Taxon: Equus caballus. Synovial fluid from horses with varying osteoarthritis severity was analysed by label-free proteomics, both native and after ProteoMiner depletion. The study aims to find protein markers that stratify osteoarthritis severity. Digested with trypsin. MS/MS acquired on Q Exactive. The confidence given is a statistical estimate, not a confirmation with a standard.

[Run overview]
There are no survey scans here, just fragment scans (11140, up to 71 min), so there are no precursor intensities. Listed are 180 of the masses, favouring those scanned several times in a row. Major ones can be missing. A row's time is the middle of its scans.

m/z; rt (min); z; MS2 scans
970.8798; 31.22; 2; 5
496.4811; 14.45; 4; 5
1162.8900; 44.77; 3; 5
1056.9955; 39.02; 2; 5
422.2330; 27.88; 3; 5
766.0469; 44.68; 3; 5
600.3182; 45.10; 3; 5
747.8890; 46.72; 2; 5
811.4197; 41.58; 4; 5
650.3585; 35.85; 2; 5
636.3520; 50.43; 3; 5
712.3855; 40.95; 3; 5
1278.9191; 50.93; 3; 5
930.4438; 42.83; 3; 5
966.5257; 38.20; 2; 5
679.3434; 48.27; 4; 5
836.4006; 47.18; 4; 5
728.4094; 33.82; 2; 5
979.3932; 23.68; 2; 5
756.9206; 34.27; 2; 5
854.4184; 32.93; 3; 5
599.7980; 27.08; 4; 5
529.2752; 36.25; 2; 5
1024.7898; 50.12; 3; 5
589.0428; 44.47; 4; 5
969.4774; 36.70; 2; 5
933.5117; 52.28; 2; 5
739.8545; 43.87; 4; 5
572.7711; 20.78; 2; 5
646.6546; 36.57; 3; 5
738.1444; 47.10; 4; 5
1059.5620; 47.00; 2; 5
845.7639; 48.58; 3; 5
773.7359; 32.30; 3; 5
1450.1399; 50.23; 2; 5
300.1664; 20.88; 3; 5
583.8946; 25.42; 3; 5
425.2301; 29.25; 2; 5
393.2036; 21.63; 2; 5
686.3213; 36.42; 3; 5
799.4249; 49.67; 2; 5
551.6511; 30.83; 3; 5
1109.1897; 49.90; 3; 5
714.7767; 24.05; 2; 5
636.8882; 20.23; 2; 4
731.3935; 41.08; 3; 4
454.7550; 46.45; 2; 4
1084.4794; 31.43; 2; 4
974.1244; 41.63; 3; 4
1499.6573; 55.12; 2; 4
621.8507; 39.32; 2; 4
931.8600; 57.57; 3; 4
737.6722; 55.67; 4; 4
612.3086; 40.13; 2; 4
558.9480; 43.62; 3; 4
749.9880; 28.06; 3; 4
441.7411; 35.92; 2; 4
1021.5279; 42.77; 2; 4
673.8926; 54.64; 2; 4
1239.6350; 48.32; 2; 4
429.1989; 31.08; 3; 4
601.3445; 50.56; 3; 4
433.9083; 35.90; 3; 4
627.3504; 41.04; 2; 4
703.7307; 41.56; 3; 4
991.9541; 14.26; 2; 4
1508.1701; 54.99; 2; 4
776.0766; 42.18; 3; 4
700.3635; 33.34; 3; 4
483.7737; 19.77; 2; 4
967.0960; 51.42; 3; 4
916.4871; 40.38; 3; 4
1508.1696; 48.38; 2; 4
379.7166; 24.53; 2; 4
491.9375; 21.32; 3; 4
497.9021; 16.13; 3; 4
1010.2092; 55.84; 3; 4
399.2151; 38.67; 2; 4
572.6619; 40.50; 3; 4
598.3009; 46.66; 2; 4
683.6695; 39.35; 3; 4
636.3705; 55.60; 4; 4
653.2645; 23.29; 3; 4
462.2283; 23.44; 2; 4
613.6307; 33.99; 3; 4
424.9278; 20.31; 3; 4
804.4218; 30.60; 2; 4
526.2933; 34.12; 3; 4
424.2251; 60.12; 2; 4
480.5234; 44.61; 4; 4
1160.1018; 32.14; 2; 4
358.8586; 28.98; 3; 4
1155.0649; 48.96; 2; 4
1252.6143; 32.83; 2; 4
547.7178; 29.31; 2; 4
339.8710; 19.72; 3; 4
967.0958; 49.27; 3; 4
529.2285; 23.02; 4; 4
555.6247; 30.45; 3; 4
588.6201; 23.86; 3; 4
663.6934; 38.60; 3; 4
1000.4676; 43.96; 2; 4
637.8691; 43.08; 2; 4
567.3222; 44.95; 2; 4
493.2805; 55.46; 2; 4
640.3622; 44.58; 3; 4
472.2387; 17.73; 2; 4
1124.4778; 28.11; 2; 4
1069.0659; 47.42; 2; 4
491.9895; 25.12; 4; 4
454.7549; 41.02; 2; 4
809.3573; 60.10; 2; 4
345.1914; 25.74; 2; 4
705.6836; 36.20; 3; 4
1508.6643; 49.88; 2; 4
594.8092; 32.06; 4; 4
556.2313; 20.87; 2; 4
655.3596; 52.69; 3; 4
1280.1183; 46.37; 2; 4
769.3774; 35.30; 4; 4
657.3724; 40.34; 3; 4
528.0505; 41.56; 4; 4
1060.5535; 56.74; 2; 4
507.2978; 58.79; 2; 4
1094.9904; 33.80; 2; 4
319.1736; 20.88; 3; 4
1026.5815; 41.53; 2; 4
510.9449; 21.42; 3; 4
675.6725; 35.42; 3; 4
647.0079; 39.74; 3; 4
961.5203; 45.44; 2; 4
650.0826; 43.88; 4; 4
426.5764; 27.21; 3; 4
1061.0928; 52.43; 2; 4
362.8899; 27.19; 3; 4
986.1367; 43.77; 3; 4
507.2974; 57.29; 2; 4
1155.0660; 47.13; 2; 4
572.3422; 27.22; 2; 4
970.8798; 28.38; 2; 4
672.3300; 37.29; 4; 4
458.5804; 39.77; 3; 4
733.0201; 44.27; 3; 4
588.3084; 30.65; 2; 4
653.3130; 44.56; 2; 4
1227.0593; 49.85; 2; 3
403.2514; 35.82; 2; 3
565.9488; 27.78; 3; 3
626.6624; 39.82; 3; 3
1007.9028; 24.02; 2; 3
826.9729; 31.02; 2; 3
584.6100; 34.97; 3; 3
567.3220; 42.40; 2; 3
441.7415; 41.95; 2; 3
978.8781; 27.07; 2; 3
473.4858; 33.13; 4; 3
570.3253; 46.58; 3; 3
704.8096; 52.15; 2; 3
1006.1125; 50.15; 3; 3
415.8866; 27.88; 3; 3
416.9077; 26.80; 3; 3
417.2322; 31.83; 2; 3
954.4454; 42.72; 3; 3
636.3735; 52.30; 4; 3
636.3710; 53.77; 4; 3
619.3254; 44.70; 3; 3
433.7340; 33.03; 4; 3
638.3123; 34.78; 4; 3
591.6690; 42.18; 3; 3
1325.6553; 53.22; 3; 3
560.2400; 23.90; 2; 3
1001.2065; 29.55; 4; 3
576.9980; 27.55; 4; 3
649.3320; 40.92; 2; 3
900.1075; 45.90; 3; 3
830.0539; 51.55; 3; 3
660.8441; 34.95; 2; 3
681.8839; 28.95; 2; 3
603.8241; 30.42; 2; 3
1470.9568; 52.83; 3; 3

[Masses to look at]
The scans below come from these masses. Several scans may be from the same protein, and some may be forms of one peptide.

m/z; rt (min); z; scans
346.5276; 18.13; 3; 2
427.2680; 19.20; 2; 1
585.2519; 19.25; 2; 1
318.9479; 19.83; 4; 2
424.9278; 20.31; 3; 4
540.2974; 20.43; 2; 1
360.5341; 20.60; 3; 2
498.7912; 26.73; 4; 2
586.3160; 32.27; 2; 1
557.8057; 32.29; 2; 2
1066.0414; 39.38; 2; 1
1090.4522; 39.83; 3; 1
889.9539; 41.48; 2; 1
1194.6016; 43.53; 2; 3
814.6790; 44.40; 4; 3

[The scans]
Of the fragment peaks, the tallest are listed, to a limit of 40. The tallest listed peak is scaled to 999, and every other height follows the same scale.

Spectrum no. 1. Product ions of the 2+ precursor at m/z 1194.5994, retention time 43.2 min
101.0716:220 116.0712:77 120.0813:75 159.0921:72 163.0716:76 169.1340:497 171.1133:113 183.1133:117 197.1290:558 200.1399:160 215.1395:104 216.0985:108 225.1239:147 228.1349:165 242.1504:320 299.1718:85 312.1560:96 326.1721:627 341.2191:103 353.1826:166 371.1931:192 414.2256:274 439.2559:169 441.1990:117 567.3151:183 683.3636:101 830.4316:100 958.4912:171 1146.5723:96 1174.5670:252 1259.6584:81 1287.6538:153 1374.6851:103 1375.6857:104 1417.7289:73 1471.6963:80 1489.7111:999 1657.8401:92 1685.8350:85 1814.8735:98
Match: AWRPTAFQSELSDPVELQVAGS - 99%
Protein: Alpha-1-B glycoprotein (A1BG, F6VJR6)
Peaks accounted for: 101.0716 [imm(Q)], 120.0813 [imm(F)], 159.0921 [imm(W)], 163.0716 [y2], 216.0985 [y3-H2O], 228.1349 [internal VAG], 299.1718 [internal QVA], 312.1560 [internal DPV], 326.1721 [internal PVE], 341.2191 [internal LQV], 353.1826 [internal ELQ-H2O], 371.1931 [internal ELQ], 414.2256 [b3], 439.2559 [internal PVEL], 441.1990 [internal DPVE], 567.3151 [internal PVELQ], 683.3636 [b6], 830.4316 [b7], 958.4912 [b8], 1146.5723 [a10], 1174.5670 [b10], 1259.6584 [a11], 1287.6538 [b11], 1374.6851 [b12], 1375.6857 [b12+i], 1471.6963 [b13-H2O], 1489.7111 [b13], 1657.8401 [a15], 1685.8350 [b15], 1814.8735 [b16]

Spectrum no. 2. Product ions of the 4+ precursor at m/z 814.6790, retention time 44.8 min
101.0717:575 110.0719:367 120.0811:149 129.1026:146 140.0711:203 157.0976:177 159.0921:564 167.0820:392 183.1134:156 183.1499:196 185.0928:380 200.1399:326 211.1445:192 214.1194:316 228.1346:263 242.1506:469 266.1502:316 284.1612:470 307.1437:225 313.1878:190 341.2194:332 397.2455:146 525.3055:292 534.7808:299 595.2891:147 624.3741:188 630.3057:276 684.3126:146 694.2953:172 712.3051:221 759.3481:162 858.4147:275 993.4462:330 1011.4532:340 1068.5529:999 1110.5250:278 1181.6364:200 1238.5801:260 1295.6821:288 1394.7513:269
Match: ETWTGHIGEVQPSVLQVVNLPIVEHSVC[Carbamidomethyl]K - 90%
Protein: Prothrombin (F2, F7BFJ1)
Peaks accounted for: 101.0717 [imm(Q)], 110.0719 [imm(H)], 129.1026 [y1-H2O], 157.0976 [internal PS-CO], 159.0921 [imm(W)], 167.0820 [internal PS-H2O], 183.1499 [internal LP-CO], 185.0928 [internal PS], 200.1399 [internal VQ-CO], 211.1445 [internal LP], 214.1194 [internal VN], 228.1346 [internal VQ], 242.1506 [internal LQ], 266.1502 [internal PSV-H2O], 284.1612 [internal PSV], 307.1437 [y2], 313.1878 [internal VVN], 341.2194 [internal VLQ], 397.2455 [internal PSVL], 525.3055 [internal PSVLQ], 534.7808 [y9^2], 624.3741 [internal PSVLQV], 630.3057 [y5], 684.3126 [a6], 694.2953 [b6-H2O], 712.3051 [b6], 759.3481 [y6], 858.4147 [y7], 993.4462 [b9-H2O], 1011.4532 [b9], 1068.5529 [y9], 1110.5250 [b10], 1181.6364 [y10], 1238.5801 [b11], 1295.6821 [y11], 1394.7513 [y12]

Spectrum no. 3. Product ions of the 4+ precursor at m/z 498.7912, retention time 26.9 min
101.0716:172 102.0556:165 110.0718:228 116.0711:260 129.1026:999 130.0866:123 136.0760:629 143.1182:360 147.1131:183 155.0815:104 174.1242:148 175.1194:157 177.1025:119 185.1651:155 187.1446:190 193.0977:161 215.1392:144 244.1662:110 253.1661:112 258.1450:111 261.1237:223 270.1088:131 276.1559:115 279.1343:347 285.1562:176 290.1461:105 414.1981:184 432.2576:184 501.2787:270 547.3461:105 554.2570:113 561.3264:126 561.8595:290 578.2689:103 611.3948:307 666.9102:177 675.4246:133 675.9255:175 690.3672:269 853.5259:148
Match: [Carbamidomethyl]-VQEASAQVLRPGVSLRPK - 40%
Protein: Alpha-1-B glycoprotein (A1BG, F6VJR6), if the peptide is right
Peaks accounted for: 101.0716 [imm(Q)], 102.0556 [imm(E)], 129.1026 [a1], 130.0866 [y1-NH3], 147.1131 [y1], 244.1662 [y2], 285.1562 [b2], 414.1981 [b3], 554.2570 [b5-H2O], 561.8595 [y10^2], 611.3948 [y11^2], 666.9102 [y12-NH3^2], 675.4246 [y12^2], 675.9255 [y12^2+i], 853.5259 [y8]

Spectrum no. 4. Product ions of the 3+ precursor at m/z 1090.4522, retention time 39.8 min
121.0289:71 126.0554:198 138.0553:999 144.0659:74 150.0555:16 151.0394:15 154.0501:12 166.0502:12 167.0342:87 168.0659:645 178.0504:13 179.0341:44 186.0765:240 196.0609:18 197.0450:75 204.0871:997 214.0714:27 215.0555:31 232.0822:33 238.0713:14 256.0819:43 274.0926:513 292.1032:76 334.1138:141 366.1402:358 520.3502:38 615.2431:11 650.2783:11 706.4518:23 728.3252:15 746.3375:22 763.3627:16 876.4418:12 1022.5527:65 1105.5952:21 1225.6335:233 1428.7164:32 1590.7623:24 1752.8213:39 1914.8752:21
Match: SN[Glycan:HexNAc5Hex4NeuAc2]DSVFLIK with an M+1 precursor - 90%
Protein: Hemopexin (HPX, F6X1I8)
Peaks accounted for: 138.0553 [HexNAc fragment oxonium], 144.0659 [HexNAc fragment oxonium], 168.0659 [HexNAc-2H2O oxonium], 186.0765 [HexNAc-H2O oxonium], 204.0871 [HexNAc oxonium], 274.0926 [NeuAc-H2O oxonium], 292.1032 [NeuAc oxonium], 366.1402 [HexHexNAc oxonium], 520.3502 [y4], 650.2783 [b6], 706.4518 [y6], 746.3375 [b7-NH3], 763.3627 [b7], 876.4418 [b8], 1022.5527 [Y0], 1225.6335 [Y1], 1428.7164 [Y2], 1590.7623 [Y3], 1752.8213 [Y4], 1914.8752 [Y5]

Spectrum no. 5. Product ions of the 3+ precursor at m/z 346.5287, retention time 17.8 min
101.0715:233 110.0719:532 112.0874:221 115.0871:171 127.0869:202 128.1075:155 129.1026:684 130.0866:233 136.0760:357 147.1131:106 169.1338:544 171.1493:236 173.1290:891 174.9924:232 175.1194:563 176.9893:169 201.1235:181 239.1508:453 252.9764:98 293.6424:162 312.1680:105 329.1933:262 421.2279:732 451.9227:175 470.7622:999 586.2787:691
Match: PVVRPC[Carbamidomethyl]PGR - 99%
Protein: Alpha-2-HS-glycoprotein (AHSG, A0A5F5Q0V8)
Peaks accounted for: 112.0874 [imm(R-NH3)], 169.1338 [a2], 175.1194 [y1], 293.6424 [y5^2], 312.1680 [y3-NH3], 329.1933 [y3], 421.2279 [y7^2], 470.7622 [y8^2], 586.2787 [y5]

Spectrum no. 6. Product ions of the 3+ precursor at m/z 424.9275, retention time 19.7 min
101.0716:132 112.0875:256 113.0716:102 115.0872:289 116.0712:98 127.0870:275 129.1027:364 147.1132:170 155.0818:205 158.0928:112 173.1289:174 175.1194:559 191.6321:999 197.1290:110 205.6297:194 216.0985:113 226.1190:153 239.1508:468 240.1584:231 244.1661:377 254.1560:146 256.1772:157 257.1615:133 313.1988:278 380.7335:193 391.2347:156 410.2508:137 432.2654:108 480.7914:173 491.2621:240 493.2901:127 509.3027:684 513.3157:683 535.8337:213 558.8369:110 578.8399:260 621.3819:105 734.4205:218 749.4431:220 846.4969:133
Match: VRGPPPRPQLR - 99%
Protein: Alpha-1-B glycoprotein (A1BG, F6VJR6)
Peaks accounted for: 101.0716 [imm(Q)], 112.0875 [imm(R-NH3)], 127.0870 [internal GP-CO], 155.0818 [internal GP], 158.0928 [y1-NH3], 175.1194 [y1], 205.6297 [b4^2], 226.1190 [internal PQ], 239.1508 [b2-NH3], 254.1560 [b5^2], 256.1772 [b2], 257.1615 [y4^2], 313.1988 [b3], 380.7335 [b7^2], 410.2508 [b4], 432.2654 [y7^2], 480.7914 [y8^2], 493.2901 [b9^2], 509.3027 [y9^2], 513.3157 [y4], 578.8399 [y10-NH3^2], 749.4431 [y6-NH3], 846.4969 [y7-NH3]

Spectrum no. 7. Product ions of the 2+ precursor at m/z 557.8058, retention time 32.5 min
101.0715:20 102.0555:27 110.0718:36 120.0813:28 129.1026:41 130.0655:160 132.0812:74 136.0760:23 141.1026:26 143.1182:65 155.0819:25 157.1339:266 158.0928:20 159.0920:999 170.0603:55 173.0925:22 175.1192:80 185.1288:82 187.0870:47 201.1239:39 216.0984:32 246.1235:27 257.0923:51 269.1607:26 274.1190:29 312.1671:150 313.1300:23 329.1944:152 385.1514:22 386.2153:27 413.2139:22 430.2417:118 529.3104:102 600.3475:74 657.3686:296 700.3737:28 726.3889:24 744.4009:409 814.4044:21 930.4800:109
Match: ALWSGAVTPGR - 99%
Protein: Alpha-1-B glycoprotein (A1BG, F6VJR6)
Peaks accounted for: 155.0819 [internal PG], 157.1339 [a2], 158.0928 [y1-NH3], 159.0920 [imm(W)], 175.1192 [y1], 185.1288 [b2], 201.1239 [internal VT], 216.0984 [internal SGA], 246.1235 [internal WS-CO], 274.1190 [internal WS], 312.1671 [y3-NH3], 329.1944 [y3], 413.2139 [y4-NH3], 430.2417 [y4], 529.3104 [y5], 600.3475 [y6], 657.3686 [y7], 726.3889 [y8-H2O], 744.4009 [y8], 930.4800 [y9]

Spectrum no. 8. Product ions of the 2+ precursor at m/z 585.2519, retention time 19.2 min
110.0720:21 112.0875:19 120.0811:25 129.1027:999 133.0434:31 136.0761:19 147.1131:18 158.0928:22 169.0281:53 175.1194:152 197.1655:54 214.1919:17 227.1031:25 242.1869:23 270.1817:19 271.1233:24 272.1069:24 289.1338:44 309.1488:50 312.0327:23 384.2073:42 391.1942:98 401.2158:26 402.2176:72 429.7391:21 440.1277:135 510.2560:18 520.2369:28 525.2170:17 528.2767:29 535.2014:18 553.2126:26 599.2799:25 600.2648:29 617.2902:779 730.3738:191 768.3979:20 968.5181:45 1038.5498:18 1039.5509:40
Match: unknown

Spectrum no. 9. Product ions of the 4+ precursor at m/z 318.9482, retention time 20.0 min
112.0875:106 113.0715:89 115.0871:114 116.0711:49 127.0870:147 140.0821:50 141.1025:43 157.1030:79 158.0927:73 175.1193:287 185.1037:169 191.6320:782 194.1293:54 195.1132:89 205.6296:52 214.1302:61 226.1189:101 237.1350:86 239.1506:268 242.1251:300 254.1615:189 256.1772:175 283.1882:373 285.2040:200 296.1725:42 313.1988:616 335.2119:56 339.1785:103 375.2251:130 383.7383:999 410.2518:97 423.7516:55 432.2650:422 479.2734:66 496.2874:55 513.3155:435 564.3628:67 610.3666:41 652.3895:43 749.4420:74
The same neutral mass as scan 6, in a different charge state and at about the same time. Shared peaks include that scan's b2, b3, b4, b4^2, y1, y4 and y7^2.
Match: VRGPPPRPQLR - 99%
Protein: Alpha-1-B glycoprotein (A1BG, F6VJR6)
Peaks accounted for: 112.0875 [imm(R-NH3)], 157.1030 [b3^2], 158.0927 [y1-NH3], 175.1193 [y1], 195.1132 [internal PP], 205.6296 [b4^2], 214.1302 [internal RG], 226.1189 [internal PQ], 239.1506 [b2-NH3], 254.1615 [internal PR], 256.1772 [b2], 285.2040 [a3], 296.1725 [b3-NH3], 313.1988 [b3], 335.2119 [y5^2], 375.2251 [y6-NH3^2], 383.7383 [y6^2], 410.2518 [b4], 423.7516 [y7-NH3^2], 432.2650 [y7^2], 479.2734 [internal PRPQ], 496.2874 [y4-NH3], 513.3155 [y4], 652.3895 [y5-NH3], 749.4420 [y6-NH3]

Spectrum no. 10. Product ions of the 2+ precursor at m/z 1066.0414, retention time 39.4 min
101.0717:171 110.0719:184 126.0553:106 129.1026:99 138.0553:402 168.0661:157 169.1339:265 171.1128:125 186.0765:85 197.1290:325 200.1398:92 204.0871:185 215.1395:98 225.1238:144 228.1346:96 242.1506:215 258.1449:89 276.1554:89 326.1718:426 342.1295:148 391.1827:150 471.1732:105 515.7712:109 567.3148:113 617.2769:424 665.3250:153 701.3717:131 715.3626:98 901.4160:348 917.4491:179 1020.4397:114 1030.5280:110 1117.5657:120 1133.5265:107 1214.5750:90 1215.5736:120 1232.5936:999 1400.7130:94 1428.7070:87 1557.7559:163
Relative to scan 1, this peptide measures about 257.12 Da lighter. Shifted by that mass: that scan's b8 to 701.3717 (b6 here), b10 to 917.4491 (b8 here), b11 to 1030.5280 (b9 here), b12 to 1117.5657 (b10 here), b13 to 1232.5936 (b11 here).
Match: RPTAFQSELSDPVELQVAGS - 90%
Protein: Alpha-1-B glycoprotein (A1BG, F6VJR6)
Peaks accounted for: 101.0717 [imm(Q)], 228.1346 [internal VAG], 326.1718 [internal PVE], 567.3148 [internal PVELQ], 665.3250 [b12^2], 701.3717 [b6], 917.4491 [b8], 1030.5280 [b9], 1117.5657 [b10], 1214.5750 [b11-H2O], 1215.5736 [b11-NH3], 1232.5936 [b11], 1400.7130 [a13], 1428.7070 [b13], 1557.7559 [b14]

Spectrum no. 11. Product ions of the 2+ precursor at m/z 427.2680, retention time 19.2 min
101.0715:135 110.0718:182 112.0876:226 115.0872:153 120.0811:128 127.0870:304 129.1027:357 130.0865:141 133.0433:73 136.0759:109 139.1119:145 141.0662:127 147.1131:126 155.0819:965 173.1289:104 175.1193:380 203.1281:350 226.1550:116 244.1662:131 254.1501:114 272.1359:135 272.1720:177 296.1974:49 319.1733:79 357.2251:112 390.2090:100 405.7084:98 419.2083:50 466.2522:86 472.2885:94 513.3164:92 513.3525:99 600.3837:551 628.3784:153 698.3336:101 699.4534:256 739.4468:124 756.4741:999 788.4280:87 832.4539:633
Match: PGVSLRPK - 99%
Protein: Alpha-1-B glycoprotein (A1BG, F6VJR6)
Peaks accounted for: 112.0876 [imm(R-NH3)], 127.0870 [a2], 129.1027 [y1-H2O], 130.0865 [y1-NH3], 147.1131 [y1], 155.0819 [b2], 226.1550 [a3], 244.1662 [y2], 254.1501 [b3], 357.2251 [internal SLR], 513.3525 [y4], 600.3837 [y5], 699.4534 [y6], 739.4468 [y7-NH3], 756.4741 [y7]

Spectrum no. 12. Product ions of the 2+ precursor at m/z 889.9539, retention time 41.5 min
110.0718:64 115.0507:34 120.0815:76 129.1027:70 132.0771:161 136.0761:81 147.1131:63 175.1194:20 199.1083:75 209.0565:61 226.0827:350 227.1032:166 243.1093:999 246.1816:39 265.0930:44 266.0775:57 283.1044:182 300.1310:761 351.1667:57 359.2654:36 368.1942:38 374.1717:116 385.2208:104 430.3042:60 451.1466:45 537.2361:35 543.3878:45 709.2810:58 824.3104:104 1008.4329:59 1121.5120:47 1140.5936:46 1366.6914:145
Match: NQGIPEFYGDDIALVK - 99%
Protein: Complement C2 (C2, A0A3Q2IDE0)
Peaks accounted for: 120.0815 [imm(F)], 129.1027 [y1-H2O], 136.0761 [imm(Y)], 147.1131 [y1], 199.1083 [internal PE-CO], 226.0827 [b2-NH3], 227.1032 [internal PE], 243.1093 [b2], 246.1816 [y2], 283.1044 [b3-NH3], 300.1310 [b3], 359.2654 [y3], 374.1717 [internal PEF], 430.3042 [y4], 451.1466 [internal YGDD], 537.2361 [internal PEFY], 543.3878 [y5], 709.2810 [internal PEFYGD], 1140.5936 [y10], 1366.6914 [y12]

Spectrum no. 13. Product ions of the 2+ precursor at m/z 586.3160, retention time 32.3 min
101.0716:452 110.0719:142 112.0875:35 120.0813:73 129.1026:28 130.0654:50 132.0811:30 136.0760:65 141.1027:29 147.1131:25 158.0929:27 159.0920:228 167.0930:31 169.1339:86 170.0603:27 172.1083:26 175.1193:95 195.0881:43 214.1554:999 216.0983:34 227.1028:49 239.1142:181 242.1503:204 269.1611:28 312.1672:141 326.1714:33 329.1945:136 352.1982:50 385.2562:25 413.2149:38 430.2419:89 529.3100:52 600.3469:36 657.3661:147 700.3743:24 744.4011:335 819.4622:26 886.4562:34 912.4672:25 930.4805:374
Against scan 7, the neutral mass is about 57.02 Da heavier. Recurring here: scan 7's y1, y3, y4, y5, y6, y7, y8 and y9. Shifted by that mass: that scan's b2 to 242.1503.
Match: [Carbamidomethyl]-ALWSGAVTPGR - 70%
Protein: Alpha-1-B glycoprotein (A1BG, F6VJR6), if the peptide is right
Peaks accounted for: 101.0716 [a1], 112.0875 [imm(R-NH3)], 158.0929 [y1-NH3], 159.0920 [imm(W)], 175.1193 [y1], 214.1554 [a2], 216.0983 [internal SGA], 242.1503 [b2], 312.1672 [y3-NH3], 329.1945 [y3], 413.2149 [y4-NH3], 430.2419 [y4], 529.3100 [y5], 600.3469 [y6], 657.3661 [y7], 744.4011 [y8], 912.4672 [y9-H2O], 930.4805 [y9]

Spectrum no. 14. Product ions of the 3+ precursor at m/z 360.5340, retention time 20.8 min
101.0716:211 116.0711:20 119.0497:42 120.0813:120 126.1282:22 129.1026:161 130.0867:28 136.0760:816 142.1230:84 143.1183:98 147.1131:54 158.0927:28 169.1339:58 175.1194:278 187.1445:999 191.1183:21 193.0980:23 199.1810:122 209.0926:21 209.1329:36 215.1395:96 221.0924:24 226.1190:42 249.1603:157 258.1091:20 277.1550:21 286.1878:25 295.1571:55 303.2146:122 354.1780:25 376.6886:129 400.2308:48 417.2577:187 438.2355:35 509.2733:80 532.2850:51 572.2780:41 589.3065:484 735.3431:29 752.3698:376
Match: TLIYGDNKR - 99%
Protein: Immmunoglobulin lambda light chain variable region (IGL, A0A0A1E6K4) (or a close relative)
Peaks accounted for: 136.0760 [imm(Y)], 158.0927 [y1-NH3], 175.1194 [y1], 187.1445 [a2], 193.0980 [internal YG-CO], 209.1329 [y3^2], 215.1395 [b2], 221.0924 [internal YG], 249.1603 [internal IY-CO], 277.1550 [internal IY], 286.1878 [y2-NH3], 295.1571 [y5^2], 303.2146 [y2], 376.6886 [y6^2], 400.2308 [y3-NH3], 417.2577 [y3], 532.2850 [y4], 572.2780 [y5-NH3], 589.3065 [y5], 735.3431 [y6-NH3], 752.3698 [y6]

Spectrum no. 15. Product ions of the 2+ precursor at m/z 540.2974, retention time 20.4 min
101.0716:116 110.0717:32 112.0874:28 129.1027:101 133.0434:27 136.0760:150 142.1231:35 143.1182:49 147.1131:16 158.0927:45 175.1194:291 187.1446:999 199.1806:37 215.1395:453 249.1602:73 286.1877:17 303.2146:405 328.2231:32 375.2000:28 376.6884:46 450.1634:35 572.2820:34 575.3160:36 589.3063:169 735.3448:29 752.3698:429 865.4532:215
Same neutral mass as scan 14, in a different charge state and at about the same time. Recurring here: scan 14's b2, y1, y2, y5, y6 and y6^2.
Match: TLIYGDNKR - 95%
Protein: Immmunoglobulin lambda light chain variable region (IGL, A0A0A1E6K4) (or a close relative)
Peaks accounted for: 112.0874 [imm(R-NH3)], 136.0760 [imm(Y)], 158.0927 [y1-NH3], 175.1194 [y1], 187.1446 [a2], 215.1395 [b2], 286.1877 [y2-NH3], 303.2146 [y2], 328.2231 [b3], 376.6884 [y6^2], 450.1634 [internal YGDN], 572.2820 [y5-NH3], 589.3063 [y5], 735.3448 [y6-NH3], 752.3698 [y6], 865.4532 [y7]

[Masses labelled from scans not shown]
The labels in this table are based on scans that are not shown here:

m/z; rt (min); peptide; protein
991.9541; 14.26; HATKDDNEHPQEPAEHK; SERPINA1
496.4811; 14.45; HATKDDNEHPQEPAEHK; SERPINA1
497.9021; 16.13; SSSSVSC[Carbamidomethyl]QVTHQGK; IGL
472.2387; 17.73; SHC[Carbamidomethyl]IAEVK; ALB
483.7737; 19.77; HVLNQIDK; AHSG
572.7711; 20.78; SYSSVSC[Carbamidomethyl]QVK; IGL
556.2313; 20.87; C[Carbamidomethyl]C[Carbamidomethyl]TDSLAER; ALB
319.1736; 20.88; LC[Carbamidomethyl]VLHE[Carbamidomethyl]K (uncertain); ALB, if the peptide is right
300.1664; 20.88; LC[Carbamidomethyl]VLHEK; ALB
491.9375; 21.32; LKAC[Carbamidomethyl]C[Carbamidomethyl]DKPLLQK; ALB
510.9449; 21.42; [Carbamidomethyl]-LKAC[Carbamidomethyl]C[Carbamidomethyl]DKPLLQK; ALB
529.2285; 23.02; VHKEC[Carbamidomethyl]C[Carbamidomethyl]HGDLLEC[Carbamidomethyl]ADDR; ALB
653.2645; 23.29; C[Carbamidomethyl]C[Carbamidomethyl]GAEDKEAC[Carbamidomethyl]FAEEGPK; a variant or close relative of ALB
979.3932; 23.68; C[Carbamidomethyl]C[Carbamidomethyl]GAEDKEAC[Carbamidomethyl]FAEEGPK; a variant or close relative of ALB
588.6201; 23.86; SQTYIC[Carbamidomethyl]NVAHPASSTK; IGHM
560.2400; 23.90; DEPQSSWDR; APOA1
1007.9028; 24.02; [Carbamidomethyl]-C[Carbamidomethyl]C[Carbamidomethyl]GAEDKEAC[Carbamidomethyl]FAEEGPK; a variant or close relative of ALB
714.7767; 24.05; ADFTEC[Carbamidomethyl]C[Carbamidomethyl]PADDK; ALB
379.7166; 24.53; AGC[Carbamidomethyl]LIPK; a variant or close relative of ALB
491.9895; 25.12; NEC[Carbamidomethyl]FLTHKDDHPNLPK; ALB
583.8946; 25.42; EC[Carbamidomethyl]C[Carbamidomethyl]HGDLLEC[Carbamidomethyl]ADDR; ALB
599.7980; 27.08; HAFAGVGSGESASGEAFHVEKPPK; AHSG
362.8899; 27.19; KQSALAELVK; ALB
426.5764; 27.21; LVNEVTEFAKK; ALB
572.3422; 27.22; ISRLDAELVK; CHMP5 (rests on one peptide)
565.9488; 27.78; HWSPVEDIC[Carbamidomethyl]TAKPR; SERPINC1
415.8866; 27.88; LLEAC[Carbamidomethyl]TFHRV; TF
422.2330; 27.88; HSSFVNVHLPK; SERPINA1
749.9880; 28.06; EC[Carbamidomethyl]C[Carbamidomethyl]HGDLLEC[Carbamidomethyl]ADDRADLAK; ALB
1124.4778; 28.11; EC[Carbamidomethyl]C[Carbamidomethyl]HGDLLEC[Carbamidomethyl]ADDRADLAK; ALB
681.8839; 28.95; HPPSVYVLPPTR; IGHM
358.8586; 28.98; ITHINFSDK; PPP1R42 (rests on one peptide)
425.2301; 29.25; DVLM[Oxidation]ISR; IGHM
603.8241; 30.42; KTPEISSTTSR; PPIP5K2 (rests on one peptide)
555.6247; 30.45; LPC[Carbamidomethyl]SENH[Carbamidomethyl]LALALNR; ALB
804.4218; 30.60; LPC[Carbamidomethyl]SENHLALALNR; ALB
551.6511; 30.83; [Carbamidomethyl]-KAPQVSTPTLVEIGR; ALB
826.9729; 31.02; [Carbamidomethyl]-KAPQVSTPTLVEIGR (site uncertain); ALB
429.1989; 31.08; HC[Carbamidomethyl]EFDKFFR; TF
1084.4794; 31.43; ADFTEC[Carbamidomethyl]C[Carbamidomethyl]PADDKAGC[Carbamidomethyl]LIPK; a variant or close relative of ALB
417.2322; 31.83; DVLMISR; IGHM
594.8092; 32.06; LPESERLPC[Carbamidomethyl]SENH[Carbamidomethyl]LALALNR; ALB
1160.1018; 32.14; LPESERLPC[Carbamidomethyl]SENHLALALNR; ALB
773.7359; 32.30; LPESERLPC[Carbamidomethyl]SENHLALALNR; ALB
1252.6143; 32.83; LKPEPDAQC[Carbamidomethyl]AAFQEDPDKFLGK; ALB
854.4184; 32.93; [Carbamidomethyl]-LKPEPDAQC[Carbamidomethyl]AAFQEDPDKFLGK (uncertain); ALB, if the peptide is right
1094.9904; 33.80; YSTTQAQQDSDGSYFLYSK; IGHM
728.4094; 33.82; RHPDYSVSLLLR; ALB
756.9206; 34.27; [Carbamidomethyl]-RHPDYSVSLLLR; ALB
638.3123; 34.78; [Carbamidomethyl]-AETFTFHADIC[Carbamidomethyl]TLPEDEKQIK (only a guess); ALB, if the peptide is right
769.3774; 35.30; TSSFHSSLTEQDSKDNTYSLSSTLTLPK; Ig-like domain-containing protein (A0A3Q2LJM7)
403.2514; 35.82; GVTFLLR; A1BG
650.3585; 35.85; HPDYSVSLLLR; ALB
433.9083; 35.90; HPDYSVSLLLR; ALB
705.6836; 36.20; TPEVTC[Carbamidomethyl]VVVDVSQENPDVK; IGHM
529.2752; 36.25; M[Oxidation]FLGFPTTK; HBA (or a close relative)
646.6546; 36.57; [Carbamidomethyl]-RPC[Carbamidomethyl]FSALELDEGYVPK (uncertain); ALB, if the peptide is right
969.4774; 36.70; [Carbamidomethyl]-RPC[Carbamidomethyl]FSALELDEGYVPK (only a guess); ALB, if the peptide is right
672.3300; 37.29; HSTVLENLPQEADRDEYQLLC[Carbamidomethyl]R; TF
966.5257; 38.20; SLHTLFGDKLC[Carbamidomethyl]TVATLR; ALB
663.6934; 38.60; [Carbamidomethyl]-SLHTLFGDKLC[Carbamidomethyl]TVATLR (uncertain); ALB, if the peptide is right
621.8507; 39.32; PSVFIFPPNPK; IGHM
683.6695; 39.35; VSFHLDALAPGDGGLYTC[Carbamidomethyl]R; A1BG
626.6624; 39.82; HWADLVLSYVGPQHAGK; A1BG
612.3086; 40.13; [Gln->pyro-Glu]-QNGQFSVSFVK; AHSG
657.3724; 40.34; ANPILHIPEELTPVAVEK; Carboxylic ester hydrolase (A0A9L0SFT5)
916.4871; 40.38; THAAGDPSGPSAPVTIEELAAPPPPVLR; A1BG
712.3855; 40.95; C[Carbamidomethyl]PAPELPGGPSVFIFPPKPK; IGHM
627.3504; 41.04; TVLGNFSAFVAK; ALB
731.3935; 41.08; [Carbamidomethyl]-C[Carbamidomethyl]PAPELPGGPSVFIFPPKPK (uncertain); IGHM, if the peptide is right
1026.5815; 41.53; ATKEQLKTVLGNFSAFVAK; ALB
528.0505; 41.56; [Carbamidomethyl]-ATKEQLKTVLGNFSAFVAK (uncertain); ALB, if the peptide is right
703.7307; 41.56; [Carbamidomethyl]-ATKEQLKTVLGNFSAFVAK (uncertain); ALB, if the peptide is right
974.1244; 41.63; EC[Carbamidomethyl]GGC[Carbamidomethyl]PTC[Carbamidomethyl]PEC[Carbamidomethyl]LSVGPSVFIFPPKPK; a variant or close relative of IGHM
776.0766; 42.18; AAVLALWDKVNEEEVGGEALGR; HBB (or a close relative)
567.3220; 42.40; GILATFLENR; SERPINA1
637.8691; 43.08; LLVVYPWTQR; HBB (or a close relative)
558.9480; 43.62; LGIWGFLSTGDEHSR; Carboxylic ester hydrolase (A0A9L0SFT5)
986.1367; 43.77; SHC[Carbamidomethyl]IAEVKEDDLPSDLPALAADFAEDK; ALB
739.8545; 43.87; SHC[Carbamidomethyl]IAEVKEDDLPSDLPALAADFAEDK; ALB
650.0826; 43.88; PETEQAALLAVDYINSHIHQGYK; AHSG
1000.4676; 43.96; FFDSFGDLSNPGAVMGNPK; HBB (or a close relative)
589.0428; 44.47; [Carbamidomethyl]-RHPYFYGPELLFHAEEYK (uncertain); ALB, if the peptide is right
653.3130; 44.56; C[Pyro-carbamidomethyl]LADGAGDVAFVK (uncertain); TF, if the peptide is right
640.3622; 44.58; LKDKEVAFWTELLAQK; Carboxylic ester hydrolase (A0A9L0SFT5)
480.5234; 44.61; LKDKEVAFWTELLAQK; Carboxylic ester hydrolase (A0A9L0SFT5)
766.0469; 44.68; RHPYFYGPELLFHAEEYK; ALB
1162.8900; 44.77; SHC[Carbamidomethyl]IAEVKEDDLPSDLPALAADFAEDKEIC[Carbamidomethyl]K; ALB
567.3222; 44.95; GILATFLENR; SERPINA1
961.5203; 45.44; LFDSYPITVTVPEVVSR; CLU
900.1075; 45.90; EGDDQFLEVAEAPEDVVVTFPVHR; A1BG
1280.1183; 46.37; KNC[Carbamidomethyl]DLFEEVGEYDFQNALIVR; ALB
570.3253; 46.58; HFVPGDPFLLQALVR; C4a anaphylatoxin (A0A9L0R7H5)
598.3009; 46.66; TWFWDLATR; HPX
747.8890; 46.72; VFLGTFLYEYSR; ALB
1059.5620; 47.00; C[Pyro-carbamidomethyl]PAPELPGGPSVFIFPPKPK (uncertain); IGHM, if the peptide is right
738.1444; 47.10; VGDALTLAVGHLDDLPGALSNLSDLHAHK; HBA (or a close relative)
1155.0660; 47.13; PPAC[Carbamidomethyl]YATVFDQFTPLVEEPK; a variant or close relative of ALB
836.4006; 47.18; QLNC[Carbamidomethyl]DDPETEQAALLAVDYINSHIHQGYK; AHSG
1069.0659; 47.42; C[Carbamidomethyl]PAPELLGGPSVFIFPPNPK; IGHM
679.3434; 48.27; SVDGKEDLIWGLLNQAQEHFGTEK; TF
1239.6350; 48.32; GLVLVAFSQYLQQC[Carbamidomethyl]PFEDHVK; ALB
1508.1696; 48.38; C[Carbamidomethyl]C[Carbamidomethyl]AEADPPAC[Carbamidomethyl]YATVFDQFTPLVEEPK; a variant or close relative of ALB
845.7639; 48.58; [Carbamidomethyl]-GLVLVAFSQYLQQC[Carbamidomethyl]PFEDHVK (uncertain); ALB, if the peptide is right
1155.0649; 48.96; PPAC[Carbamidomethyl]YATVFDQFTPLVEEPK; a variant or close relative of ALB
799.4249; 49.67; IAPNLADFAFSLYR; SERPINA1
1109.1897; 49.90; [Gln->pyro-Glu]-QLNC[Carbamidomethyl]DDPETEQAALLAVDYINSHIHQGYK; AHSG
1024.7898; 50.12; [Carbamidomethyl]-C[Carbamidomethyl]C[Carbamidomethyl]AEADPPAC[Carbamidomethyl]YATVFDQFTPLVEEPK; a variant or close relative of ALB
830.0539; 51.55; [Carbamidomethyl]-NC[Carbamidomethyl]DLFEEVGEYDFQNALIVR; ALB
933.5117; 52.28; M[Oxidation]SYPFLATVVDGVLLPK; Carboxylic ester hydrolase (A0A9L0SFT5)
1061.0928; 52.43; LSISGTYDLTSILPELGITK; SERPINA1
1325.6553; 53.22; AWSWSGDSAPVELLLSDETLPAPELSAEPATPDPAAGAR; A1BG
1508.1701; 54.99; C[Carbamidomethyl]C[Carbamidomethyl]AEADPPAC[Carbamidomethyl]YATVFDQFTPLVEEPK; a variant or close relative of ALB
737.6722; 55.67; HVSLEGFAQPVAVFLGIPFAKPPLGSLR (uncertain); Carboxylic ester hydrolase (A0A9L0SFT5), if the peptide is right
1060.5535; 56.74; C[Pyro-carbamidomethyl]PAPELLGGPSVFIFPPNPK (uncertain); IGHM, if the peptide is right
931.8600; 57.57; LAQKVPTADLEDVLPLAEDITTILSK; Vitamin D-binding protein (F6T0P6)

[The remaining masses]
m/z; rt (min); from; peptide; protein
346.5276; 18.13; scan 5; PVVRPC[Carbamidomethyl]PGR; AHSG
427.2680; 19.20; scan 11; PGVSLRPK; A1BG
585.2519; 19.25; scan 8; unknown; -
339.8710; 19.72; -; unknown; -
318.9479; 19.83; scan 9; VRGPPPRPQLR; A1BG
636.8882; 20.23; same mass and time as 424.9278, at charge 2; VRGPPPRPQLR; A1BG
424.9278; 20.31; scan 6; VRGPPPRPQLR; A1BG
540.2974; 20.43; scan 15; TLIYGDNKR; IGL (or a close relative)
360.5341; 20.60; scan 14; TLIYGDNKR; IGL (or a close relative)
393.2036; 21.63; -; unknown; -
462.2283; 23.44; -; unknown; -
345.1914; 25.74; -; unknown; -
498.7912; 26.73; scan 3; [Carbamidomethyl]-VQEASAQVLRPGVSLRPK (only a guess); A1BG, if the peptide is right
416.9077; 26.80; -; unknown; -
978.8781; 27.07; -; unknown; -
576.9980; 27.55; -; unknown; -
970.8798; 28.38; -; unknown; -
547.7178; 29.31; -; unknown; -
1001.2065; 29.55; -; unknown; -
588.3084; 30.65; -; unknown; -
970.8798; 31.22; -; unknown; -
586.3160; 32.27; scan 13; [Carbamidomethyl]-ALWSGAVTPGR (uncertain); A1BG, if the peptide is right
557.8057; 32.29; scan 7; ALWSGAVTPGR; A1BG
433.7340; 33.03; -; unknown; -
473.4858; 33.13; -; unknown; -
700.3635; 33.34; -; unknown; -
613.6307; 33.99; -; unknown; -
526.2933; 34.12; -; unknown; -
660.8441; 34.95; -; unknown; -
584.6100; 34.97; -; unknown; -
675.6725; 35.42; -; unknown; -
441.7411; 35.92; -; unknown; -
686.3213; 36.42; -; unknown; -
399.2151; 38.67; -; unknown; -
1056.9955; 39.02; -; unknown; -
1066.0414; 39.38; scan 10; RPTAFQSELSDPVELQVAGS; A1BG
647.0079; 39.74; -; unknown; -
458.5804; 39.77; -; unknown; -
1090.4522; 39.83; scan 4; SN[Glycan:HexNAc5Hex4NeuAc2]DSVFLIK with an M+1 precursor; HPX
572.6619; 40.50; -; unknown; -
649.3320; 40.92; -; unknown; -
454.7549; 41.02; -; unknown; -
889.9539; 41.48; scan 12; NQGIPEFYGDDIALVK; Complement C2 (A0A3Q2IDE0)
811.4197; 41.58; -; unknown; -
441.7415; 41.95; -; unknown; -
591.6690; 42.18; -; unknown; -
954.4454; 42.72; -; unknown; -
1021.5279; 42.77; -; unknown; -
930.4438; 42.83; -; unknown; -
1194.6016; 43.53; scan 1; AWRPTAFQSELSDPVELQVAGS; A1BG
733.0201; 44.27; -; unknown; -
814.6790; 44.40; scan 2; ETWTGHIGEVQPSVLQVVNLPIVEHSVC[Carbamidomethyl]K; Prothrombin (F7BFJ1)
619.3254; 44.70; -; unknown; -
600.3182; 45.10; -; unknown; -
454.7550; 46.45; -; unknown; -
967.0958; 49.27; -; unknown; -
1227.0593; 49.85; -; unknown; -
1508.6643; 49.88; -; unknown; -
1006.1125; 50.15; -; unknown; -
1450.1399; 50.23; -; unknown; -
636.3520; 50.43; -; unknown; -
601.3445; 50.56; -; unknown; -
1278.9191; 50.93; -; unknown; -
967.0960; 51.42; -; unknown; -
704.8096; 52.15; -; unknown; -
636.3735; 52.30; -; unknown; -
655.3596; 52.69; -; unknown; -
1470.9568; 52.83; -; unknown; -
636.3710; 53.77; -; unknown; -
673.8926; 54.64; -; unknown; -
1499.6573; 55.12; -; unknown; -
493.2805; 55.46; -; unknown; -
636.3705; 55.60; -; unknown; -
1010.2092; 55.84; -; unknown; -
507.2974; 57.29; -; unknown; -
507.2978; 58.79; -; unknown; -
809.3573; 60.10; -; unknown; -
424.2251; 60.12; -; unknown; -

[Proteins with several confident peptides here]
- Scans 1, 6, 7, 9, 10 and 11: 5 peptides of Alpha-1-B glycoprotein (A1BG, F6VJR6). These scans cover residues 227-234, 406-427 and 485-506 of its 506 residues. Scans 3 and 13 may belong here too.